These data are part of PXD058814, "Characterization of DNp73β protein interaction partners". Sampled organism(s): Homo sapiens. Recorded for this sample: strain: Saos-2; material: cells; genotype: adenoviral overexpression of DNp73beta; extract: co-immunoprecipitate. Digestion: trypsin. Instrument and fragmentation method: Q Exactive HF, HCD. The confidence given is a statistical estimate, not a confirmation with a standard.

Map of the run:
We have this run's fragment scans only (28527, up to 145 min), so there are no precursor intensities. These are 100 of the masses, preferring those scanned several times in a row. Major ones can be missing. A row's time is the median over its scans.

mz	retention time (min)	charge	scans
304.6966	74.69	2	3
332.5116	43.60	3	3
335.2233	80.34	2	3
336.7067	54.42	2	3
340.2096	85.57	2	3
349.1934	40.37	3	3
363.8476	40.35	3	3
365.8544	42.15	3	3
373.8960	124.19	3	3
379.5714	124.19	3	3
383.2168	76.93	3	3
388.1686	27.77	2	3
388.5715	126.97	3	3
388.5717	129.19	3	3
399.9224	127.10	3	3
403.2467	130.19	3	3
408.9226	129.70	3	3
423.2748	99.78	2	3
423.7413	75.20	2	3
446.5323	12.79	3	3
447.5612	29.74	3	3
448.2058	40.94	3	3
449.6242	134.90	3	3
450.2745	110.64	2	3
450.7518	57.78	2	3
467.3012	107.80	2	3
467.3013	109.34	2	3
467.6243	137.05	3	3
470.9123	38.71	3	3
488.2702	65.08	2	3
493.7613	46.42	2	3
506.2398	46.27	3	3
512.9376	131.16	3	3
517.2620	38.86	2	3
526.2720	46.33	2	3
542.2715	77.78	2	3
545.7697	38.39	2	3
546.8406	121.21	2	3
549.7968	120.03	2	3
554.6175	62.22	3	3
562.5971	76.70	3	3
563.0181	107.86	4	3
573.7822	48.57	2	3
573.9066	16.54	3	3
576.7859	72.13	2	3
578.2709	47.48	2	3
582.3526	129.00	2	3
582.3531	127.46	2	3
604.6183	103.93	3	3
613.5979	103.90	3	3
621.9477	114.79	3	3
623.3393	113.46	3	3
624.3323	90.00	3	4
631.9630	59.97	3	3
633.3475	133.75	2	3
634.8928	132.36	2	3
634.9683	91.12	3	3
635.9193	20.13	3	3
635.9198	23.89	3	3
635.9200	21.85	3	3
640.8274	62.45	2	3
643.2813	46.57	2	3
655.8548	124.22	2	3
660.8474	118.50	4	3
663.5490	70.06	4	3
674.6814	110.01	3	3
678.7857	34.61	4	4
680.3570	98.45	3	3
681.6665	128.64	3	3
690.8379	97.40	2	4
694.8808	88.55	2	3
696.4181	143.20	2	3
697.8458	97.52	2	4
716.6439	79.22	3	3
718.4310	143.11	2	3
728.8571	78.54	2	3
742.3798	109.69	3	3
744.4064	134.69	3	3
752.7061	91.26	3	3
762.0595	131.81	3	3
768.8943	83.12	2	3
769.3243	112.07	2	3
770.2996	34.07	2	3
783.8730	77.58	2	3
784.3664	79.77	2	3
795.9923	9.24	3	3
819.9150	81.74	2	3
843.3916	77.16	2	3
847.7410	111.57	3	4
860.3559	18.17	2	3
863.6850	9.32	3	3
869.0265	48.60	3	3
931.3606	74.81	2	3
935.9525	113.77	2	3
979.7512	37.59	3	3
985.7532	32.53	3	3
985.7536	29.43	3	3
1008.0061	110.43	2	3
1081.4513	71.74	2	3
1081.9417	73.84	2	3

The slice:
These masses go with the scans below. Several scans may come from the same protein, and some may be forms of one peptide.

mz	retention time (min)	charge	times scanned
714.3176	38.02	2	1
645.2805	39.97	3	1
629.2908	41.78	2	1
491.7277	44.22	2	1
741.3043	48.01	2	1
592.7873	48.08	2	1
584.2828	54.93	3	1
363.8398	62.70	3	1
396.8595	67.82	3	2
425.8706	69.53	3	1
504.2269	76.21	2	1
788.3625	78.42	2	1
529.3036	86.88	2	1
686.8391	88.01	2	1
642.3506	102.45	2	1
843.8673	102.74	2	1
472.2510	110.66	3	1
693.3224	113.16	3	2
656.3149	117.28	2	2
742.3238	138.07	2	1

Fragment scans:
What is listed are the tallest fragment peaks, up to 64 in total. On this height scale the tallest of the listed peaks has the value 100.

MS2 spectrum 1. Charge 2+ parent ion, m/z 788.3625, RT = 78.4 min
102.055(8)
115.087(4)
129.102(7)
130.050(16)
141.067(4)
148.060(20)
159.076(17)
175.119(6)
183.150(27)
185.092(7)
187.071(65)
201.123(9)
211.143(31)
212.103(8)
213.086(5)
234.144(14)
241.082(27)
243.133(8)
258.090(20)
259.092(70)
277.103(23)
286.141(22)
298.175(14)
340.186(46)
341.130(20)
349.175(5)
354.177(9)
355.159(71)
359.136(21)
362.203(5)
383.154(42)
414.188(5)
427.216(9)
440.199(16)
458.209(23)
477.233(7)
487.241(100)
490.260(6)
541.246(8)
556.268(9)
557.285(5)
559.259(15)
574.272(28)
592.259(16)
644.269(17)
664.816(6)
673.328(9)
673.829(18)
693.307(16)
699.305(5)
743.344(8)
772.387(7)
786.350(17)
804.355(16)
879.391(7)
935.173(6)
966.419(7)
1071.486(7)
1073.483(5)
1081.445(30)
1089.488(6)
Proposed peptide: no reliable match

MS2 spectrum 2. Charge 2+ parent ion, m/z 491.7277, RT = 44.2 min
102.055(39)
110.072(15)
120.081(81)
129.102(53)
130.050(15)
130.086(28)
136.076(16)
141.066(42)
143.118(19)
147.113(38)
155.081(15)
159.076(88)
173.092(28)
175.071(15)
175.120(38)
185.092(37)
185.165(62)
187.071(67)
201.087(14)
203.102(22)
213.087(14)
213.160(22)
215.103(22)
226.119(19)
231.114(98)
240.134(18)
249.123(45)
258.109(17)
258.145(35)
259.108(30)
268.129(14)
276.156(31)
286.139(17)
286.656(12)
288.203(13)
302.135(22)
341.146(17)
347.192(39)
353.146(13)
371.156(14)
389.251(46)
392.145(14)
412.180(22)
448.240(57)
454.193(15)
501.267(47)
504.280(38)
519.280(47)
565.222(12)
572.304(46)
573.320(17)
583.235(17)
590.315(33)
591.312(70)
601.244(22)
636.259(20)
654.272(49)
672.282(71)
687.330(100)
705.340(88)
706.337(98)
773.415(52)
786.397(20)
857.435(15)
Proposed peptide: EFDSDTLR
Probability: 0.99
Interpreted peaks:
102.06,a1
120.08,Imm-F
175.12,y1
249.12,a2
259.11,b2-H2O
288.20,y2
389.25,y3
392.15,b3
504.28,y4
591.31,y5
706.34,y6

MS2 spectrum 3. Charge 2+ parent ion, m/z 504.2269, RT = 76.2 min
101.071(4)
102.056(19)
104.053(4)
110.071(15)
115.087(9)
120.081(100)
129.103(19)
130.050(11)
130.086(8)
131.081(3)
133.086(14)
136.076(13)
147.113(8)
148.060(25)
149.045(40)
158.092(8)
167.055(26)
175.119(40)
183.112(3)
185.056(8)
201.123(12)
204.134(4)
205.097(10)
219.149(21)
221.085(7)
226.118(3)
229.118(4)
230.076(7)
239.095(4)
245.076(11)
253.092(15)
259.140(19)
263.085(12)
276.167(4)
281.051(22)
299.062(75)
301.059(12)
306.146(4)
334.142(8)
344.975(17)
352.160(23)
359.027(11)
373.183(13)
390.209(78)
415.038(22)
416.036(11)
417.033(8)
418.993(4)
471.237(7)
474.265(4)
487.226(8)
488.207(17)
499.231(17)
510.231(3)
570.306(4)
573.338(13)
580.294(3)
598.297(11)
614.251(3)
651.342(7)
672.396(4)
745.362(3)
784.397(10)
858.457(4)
Proposed peptide: FVDHVFDE
Probability: 0.40
Interpreted peaks:
102.06,Imm-E
110.07,Imm-H
120.08,Imm-F
130.05,y1-H2O
148.06,y1
219.15,a2
245.08,y2-H2O
263.09,y2
352.16,int VDH
373.18,b6++
471.24,a4
499.23,b4
580.29,b5-H2O
598.30,b5
745.36,b6

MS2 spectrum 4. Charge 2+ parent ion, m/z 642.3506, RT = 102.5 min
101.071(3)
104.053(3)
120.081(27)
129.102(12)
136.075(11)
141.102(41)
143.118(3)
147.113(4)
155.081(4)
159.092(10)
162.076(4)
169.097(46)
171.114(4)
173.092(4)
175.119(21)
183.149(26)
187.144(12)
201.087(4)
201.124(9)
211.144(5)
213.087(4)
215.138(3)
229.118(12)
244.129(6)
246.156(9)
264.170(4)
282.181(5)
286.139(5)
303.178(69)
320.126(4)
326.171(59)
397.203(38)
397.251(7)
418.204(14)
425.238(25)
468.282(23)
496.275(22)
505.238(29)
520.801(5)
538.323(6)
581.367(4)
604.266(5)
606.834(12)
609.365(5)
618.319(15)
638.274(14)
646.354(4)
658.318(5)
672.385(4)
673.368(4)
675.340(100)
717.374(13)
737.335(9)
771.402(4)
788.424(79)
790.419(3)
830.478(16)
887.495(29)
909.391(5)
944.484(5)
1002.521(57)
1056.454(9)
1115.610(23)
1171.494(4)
Proposed peptide: none found

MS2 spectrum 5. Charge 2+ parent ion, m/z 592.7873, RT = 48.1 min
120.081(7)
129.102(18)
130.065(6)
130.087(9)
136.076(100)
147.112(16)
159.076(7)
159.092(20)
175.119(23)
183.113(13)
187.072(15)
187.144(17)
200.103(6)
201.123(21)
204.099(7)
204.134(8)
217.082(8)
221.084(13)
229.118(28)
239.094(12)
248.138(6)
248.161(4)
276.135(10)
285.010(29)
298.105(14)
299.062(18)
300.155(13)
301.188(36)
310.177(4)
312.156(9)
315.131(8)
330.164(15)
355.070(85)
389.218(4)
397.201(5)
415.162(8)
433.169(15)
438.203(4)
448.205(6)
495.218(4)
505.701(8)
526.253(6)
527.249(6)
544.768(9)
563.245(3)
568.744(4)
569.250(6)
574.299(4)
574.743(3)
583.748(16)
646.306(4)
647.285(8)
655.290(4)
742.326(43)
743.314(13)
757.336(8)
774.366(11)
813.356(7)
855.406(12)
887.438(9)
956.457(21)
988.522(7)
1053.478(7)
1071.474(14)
Proposed peptide: LDTLSEESYK
Probability: 0.99
Interpreted peaks:
129.10,y1-H2O
130.09,y1-NH3
136.08,Imm-Y
147.11,y1
201.12,a2
229.12,b2
310.18,y2
312.16,b3-H2O
330.16,b3
397.20,y3
526.25,y4
527.25,y9-H2O++
655.29,y5
742.33,y6
855.41,y7
956.46,y8
1053.48,y9-H2O
1071.47,y9

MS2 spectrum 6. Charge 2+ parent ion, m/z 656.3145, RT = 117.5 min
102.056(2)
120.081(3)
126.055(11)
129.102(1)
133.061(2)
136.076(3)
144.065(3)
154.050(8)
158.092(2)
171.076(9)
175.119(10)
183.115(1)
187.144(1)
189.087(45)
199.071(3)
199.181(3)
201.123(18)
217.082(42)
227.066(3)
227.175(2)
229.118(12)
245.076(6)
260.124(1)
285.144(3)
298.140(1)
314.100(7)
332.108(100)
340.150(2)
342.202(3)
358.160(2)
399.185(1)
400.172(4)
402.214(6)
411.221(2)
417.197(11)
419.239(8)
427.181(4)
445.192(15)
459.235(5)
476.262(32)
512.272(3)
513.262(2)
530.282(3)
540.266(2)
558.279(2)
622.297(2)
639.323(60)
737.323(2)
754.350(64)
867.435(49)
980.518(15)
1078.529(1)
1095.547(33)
Proposed peptide: SEDLLDYGPFR
Probability: 0.99
Interpreted peaks:
102.06,Imm-E
120.08,Imm-F
136.08,Imm-Y
158.09,y1-NH3
175.12,y1
189.09,a2
199.07,b2-H2O
199.18,int LL-CO
201.12,int DL-CO
217.08,b2
227.07,int ED-H2O
227.18,int LL
229.12,int DL
245.08,int ED
314.10,b3-H2O
332.11,b3
340.15,int EDL-H2O
342.20,int DLL
358.16,int EDL
402.21,y3-NH3
417.20,a4
419.24,y3
427.18,b4-H2O
445.19,b4
459.24,y4-NH3
476.26,y4
530.28,a5
540.27,b5-H2O
558.28,b5
622.30,y5-NH3
639.32,y5
737.32,y6-NH3
754.35,y6
867.44,y7
980.52,y8
1078.53,y9-NH3
1095.55,y9

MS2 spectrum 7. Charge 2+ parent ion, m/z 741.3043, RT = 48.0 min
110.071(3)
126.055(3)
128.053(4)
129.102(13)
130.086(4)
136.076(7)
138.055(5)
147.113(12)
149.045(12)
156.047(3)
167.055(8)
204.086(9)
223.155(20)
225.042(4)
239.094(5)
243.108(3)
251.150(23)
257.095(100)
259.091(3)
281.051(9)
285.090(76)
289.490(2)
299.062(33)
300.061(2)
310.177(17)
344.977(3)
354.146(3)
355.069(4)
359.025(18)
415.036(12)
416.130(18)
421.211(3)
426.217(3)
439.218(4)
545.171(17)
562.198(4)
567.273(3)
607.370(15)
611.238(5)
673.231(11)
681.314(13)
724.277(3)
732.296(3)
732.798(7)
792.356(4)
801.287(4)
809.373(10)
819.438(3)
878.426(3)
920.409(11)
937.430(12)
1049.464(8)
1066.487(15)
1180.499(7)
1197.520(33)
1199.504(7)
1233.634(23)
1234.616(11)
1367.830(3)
Proposed peptide: unidentified

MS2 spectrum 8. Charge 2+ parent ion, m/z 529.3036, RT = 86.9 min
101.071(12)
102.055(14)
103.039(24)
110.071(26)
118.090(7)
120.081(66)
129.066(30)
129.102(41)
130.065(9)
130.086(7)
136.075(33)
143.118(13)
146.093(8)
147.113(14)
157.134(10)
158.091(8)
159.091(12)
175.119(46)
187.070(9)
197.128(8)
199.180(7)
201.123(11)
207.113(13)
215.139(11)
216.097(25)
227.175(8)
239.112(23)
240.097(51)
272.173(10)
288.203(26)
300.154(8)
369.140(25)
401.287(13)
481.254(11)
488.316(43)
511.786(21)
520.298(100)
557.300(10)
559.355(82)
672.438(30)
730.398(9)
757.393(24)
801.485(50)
Proposed peptide: QQELASLLR
Probability: 0.99
Interpreted peaks:
101.07,a1
102.06,Imm-E
158.09,y1-NH3
175.12,y1
199.18,int LL-CO
201.12,int SL
227.18,int LL
239.11,b2-H2O
240.10,b2-NH3
288.20,y2
369.14,b3-NH3
401.29,y3
488.32,y4
520.30,p-H2O++
559.36,y5
672.44,y6
801.49,y7

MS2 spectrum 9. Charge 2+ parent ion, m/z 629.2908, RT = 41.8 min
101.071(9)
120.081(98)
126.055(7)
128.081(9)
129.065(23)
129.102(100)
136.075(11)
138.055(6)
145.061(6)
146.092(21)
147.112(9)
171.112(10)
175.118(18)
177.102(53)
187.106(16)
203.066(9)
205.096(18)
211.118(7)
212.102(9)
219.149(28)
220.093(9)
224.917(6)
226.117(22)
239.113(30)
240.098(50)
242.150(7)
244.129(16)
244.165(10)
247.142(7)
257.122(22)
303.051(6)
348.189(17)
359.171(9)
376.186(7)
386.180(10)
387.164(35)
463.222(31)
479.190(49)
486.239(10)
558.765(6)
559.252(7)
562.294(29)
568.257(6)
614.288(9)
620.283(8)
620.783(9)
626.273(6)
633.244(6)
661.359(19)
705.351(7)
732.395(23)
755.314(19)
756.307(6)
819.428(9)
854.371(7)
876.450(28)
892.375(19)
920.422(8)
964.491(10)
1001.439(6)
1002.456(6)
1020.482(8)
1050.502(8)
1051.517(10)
Proposed peptide: QQFVEYDKNS
Probability: 0.99
Interpreted peaks:
101.07,a1
120.08,Imm-F
136.08,Imm-Y
203.07,y2-NH3
220.09,y2
239.11,b2-H2O
240.10,b2-NH3
257.12,b2
348.19,y3
376.19,int FVE
386.18,b3-H2O
387.16,b3-NH3
463.22,y4
486.24,b4-NH3
568.26,b9-NH3++
614.29,b5-H2O
620.28,p-H2O++
620.78,p-NH3++
626.27,y5
755.31,y6
854.37,y7
892.38,b7-H2O
1001.44,y8
1020.48,b8-H2O

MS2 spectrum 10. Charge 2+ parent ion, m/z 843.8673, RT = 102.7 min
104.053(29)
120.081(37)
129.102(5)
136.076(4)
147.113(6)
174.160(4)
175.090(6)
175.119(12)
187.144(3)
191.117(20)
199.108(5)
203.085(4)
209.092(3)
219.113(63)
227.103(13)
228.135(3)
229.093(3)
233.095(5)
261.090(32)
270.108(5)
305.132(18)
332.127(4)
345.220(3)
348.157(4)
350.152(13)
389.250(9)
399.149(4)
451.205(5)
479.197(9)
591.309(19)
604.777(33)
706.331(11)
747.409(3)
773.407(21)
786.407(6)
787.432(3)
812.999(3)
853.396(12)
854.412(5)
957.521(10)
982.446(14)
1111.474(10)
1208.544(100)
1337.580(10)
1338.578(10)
Compared with scan 2, this peptide measures about 704.28 Da heavier. The peaks in common include scan 2's y1, y3, y5 and y6. Moved by the same mass: that scan's y4 to 1208.54 (y10 here).
Proposed peptide: FAMEPEEFDSDTLR
Probability: 0.99
Interpreted peaks:
104.05,Imm-M
120.08,Imm-F
175.09,int AM-CO
175.12,y1
191.12,a2
199.11,int EP-CO
203.09,int AM
209.09,int EP-H2O
219.11,b2
227.10,int EP
233.10,int ME-CO
261.09,int ME
332.13,int AME
350.15,b3
389.25,y3
479.20,b4
591.31,y5
604.78,y10++
706.33,y6
853.40,y7
982.45,y8
1208.54,y10
1337.58,y11
1338.58,y11 13C

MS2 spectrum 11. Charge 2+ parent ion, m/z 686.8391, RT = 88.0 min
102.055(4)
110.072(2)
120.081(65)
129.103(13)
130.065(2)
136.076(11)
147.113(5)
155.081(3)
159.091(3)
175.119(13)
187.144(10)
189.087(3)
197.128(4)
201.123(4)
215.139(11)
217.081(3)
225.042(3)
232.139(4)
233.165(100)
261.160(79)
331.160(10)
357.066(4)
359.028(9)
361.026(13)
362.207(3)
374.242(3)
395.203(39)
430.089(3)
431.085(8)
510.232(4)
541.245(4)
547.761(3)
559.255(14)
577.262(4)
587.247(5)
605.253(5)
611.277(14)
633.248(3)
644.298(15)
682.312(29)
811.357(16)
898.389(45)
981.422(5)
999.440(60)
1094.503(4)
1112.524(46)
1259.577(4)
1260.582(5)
Proposed peptide: LFLTSEATDYGR
Probability: 0.99
Interpreted peaks:
102.06,Imm-E
120.08,Imm-F
136.08,Imm-Y
175.12,y1
187.14,int LT-CO
189.09,int TS
197.13,int LT-H2O
215.14,int LT
217.08,int SE
232.14,y2
233.17,a2
261.16,b2
362.21,int FLT
374.24,b3
395.20,y3
510.23,y4
547.76,y10-H2O++
611.28,y5
682.31,y6
811.36,y7
898.39,y8
981.42,y9-H2O
999.44,y9
1094.50,y10-H2O
1112.52,y10
1259.58,y11
1260.58,y11 13C

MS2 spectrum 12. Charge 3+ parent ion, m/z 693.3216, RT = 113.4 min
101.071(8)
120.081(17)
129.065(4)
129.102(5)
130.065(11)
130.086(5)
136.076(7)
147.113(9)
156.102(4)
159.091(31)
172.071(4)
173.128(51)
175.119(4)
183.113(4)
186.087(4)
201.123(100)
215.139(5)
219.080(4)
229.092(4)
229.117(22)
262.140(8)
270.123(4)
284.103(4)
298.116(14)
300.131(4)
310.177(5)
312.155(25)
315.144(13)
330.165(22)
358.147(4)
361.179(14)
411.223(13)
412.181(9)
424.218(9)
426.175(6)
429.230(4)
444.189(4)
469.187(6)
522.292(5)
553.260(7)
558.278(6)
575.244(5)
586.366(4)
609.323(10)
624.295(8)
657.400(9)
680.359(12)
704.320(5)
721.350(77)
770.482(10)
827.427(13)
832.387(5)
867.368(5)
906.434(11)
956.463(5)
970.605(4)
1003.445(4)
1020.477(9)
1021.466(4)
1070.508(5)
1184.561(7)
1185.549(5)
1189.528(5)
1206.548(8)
Proposed peptide: DITVEWQWNGQPAENYK
Probability: 0.90
Interpreted peaks:
101.07,Imm-Q
129.10,y1-H2O
130.09,y1-NH3
136.08,Imm-Y
147.11,y1
159.09,Imm-W
172.07,int NG
186.09,int GQ
201.12,a2
215.14,int IT
229.12,b2
300.13,int NGQ
310.18,y2
312.16,b3-H2O
315.14,int WQ
330.17,b3
361.18,y6++
411.22,b4-H2O
412.18,int PAEN
424.22,y3
426.18,int EWQ-H2O
429.23,b4
444.19,int EWQ
553.26,y4
558.28,b5
575.24,int PAENY
624.30,y5
704.32,y6-NH3
721.35,y6
832.39,y7-NH3
906.43,y8
1003.45,y9-NH3
1020.48,y9
1189.53,y10-NH3
1206.55,y10

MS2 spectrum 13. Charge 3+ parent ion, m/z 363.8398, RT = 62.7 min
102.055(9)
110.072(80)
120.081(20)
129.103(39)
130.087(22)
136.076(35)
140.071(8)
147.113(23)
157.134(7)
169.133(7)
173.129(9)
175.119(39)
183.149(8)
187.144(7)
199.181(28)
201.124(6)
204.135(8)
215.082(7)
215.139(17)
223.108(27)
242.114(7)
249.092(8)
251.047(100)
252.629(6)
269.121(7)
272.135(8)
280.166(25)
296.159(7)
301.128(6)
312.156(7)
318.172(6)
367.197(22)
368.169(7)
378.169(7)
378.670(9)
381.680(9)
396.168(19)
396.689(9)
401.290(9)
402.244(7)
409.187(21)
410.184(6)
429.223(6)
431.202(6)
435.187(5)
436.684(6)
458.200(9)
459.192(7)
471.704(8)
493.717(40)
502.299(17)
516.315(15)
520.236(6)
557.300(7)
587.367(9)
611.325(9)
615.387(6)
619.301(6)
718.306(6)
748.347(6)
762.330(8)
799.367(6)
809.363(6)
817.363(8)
Proposed peptide: no peptide assigned

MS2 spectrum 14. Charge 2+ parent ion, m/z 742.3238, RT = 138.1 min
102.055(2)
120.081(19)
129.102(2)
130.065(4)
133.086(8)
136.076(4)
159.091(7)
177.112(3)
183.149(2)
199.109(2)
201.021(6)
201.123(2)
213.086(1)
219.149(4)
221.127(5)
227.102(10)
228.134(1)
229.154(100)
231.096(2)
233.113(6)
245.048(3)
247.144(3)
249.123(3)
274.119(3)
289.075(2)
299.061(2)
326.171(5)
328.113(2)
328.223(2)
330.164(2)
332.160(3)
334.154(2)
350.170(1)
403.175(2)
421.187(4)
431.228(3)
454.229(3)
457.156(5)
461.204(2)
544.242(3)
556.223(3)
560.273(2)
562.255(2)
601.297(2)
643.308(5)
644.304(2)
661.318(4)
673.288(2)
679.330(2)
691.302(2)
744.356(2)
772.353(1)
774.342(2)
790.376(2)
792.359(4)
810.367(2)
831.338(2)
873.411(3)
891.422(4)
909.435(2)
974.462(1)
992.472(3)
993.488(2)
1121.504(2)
Proposed peptide: DDPEVQFSWFVD
Probability: 0.70
Interpreted peaks:
102.06,Imm-E
120.08,Imm-F
159.09,Imm-W
233.11,y2
328.11,b3
457.16,b4
556.22,b5

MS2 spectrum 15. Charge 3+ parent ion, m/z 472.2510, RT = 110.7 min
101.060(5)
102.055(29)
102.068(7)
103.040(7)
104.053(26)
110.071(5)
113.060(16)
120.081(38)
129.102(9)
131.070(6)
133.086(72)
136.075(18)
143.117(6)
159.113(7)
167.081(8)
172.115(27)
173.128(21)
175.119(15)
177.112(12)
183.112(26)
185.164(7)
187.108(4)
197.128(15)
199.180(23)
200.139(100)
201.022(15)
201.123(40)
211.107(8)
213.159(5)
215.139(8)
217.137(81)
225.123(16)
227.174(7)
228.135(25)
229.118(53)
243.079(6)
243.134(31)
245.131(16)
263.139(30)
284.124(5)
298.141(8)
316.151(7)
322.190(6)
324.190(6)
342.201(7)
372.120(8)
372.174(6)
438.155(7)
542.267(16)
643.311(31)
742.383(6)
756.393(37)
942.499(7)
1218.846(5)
Proposed peptide: MLLDSVLTTHER
Probability: 0.90
Interpreted peaks:
102.06,Imm-E
104.05,Imm-M
110.07,Imm-H
175.12,y1
217.14,a2
245.13,b2
298.14,int LDS-H2O
316.15,int LDS
342.20,int LLD
542.27,y4
643.31,y5
756.39,y6
942.50,y8

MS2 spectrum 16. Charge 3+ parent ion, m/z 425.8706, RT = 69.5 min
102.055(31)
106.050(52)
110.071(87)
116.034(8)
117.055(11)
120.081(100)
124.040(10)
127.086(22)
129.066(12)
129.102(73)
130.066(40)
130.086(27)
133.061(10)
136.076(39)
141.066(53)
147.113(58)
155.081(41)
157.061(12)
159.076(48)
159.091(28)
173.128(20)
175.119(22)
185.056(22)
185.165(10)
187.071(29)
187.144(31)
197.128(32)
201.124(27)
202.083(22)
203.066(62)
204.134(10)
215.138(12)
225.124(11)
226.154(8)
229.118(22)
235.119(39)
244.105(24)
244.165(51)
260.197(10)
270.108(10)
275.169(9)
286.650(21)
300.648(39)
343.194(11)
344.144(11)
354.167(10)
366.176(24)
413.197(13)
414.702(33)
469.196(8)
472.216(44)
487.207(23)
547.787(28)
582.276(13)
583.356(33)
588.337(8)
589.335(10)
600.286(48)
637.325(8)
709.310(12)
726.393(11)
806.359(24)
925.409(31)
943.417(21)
Proposed peptide: HPHDIIDDINS
Probability: 0.99
Interpreted peaks:
106.05,y1
110.07,Imm-H
202.08,y2-H2O
203.07,y2-NH3
235.12,b2
244.11,b4++
300.65,b5++
344.14,int IDD
354.17,b3-H2O
366.18,int HDI
414.70,b7++
469.20,b4-H2O
472.22,b8++
487.21,b4
582.28,b5-H2O
600.29,b5
925.41,b8-H2O
943.42,b8

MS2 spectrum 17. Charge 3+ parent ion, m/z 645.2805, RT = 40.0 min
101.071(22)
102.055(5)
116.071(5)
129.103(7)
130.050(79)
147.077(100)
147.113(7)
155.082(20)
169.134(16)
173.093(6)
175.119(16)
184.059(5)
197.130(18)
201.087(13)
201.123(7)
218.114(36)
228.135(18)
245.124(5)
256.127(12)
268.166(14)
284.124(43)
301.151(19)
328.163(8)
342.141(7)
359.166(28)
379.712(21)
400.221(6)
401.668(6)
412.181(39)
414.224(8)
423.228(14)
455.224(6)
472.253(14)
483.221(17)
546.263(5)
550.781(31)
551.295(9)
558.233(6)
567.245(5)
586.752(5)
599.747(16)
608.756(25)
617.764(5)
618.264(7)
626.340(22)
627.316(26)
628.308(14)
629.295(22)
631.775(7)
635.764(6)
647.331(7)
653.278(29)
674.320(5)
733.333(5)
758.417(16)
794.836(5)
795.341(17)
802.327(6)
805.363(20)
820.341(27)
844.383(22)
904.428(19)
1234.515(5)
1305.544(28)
Proposed peptide: EFHHGPDPTDTAPGEQAQ
Probability: 0.90
Interpreted peaks:
101.07,Imm-Q
102.06,a1
130.05,y1-NH3
147.08,y1
201.09,y2-NH3
218.11,y2
284.12,int PGE
328.16,y3-H2O
401.67,b7-H2O++
412.18,int PGEQ
483.22,int PGEQA
558.23,b10-H2O++
567.25,b10++
608.76,b11-H2O++
617.76,b11++
618.26,b11++ 13C
629.30,y6
653.28,b12++
794.84,b15++
802.33,b7-H2O
820.34,b7
1234.52,b11
1305.54,b12

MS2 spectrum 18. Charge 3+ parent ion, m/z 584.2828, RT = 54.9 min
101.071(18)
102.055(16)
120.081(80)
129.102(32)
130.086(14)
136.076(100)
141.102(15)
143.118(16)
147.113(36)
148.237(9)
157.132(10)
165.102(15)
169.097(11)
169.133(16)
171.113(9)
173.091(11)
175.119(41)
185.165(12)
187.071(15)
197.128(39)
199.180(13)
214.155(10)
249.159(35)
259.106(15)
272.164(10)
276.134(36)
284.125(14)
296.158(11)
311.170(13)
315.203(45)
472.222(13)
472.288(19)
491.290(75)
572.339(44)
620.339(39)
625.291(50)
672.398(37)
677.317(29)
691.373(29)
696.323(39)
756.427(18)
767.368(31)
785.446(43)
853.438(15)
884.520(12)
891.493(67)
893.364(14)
Proposed peptide: none found

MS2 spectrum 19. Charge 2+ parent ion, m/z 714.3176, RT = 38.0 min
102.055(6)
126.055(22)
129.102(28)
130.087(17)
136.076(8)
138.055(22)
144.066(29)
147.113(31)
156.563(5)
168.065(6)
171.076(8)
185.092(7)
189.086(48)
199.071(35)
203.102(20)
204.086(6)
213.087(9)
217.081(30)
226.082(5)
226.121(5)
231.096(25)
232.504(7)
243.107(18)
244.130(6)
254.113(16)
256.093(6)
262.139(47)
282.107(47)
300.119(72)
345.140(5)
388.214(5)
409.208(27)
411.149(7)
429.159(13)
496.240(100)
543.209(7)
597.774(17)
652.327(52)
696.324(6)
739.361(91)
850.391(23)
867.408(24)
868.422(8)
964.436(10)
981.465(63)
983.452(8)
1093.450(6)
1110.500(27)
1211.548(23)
Proposed peptide: DTTENQSGVSFDK
Probability: 0.99
Interpreted peaks:
102.06,Imm-E
129.10,y1-H2O
130.09,y1-NH3
147.11,y1
185.09,int TT-H2O
189.09,a2
199.07,b2-H2O
203.10,int TT
213.09,int TE-H2O
217.08,b2
231.10,int TE
243.11,int NQ
244.13,y2-H2O
262.14,y2
300.12,b3-H2O
345.14,int TEN
409.21,y3
429.16,b4-H2O
496.24,y4
543.21,b5-H2O
652.33,y6
739.36,y7
850.39,y8-NH3
964.44,y9-NH3
981.47,y9
1110.50,y10
1211.55,y11

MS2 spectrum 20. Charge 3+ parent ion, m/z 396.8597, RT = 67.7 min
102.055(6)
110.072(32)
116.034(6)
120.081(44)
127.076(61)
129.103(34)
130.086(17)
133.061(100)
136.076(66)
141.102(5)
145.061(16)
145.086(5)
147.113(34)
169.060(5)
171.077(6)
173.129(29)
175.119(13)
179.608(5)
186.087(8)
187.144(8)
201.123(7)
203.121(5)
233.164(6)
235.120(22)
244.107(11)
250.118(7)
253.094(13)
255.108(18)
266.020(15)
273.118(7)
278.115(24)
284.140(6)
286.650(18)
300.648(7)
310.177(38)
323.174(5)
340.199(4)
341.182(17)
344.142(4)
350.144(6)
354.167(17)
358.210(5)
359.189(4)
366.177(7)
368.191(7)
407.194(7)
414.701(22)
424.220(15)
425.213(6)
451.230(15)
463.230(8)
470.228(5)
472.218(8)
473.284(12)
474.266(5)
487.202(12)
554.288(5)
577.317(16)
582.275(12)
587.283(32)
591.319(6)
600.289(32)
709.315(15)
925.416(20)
Against scan 16, the neutral mass is about 87.03 Da lighter. The peaks in common include that scan's b2, b4, b4++, b5, b5++, b7++ and b8++.
Proposed peptide: HPHDIIDDIN
Probability: 0.99
Interpreted peaks:
110.07,Imm-H
116.03,y1-NH3
133.06,y1
235.12,b2
244.11,b4++
300.65,b5++
344.14,y3-NH3
350.14,int PHD
354.17,b3-H2O
366.18,int HDI
414.70,b7++
463.23,int PHDI
472.22,b8++
487.20,b4
582.28,b5-H2O
600.29,b5
925.42,b8-H2O

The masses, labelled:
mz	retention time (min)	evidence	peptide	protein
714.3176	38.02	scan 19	DTTENQSGVSFDK	ATP1A1
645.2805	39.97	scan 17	EFHHGPDPTDTAPGEQAQ	ERP44
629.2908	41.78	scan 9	QQFVEYDKNS	RCN2
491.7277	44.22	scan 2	EFDSDTLR	PDIA4
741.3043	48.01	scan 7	unknown	-
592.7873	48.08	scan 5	LDTLSEESYK	YWHAE (or a close relative)
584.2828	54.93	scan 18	unknown	-
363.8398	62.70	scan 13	unknown	-
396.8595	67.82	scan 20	HPHDIIDDIN	RPL12
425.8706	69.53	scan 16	HPHDIIDDINS	RPL12
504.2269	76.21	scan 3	FVDHVFDE (only a guess)	RPN1, if the peptide is right
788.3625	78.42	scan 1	unknown	-
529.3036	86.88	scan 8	QQELASLLR	PBXIP1
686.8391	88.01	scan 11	LFLTSEATDYGR	RCN2
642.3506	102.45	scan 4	unknown	-
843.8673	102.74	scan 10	FAMEPEEFDSDTLR	PDIA4
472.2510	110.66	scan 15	MLLDSVLTTHER	MRPL48
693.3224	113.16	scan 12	DITVEWQWNGQPAENYK	-
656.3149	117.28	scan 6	SEDLLDYGPFR	RPN1
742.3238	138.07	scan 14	DDPEVQFSWFVD (uncertain)	-

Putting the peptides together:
- Scans 2 and 10: 2 peptides of Protein disulfide-isomerase A4 (PDIA4, P13667). These scans cover residues 486-499 of its 645 residues.
- Scans 9 and 11: 2 peptides of Reticulocalbin-2 (RCN2, Q14257). These scans cover residues 104-113 and 294-305 of its 317 residues.
- Scans 16 and 20: 2 peptides of Large ribosomal subunit protein uL11 (RPL12, P30050). These scans cover residues 147-157 of its 165 residues.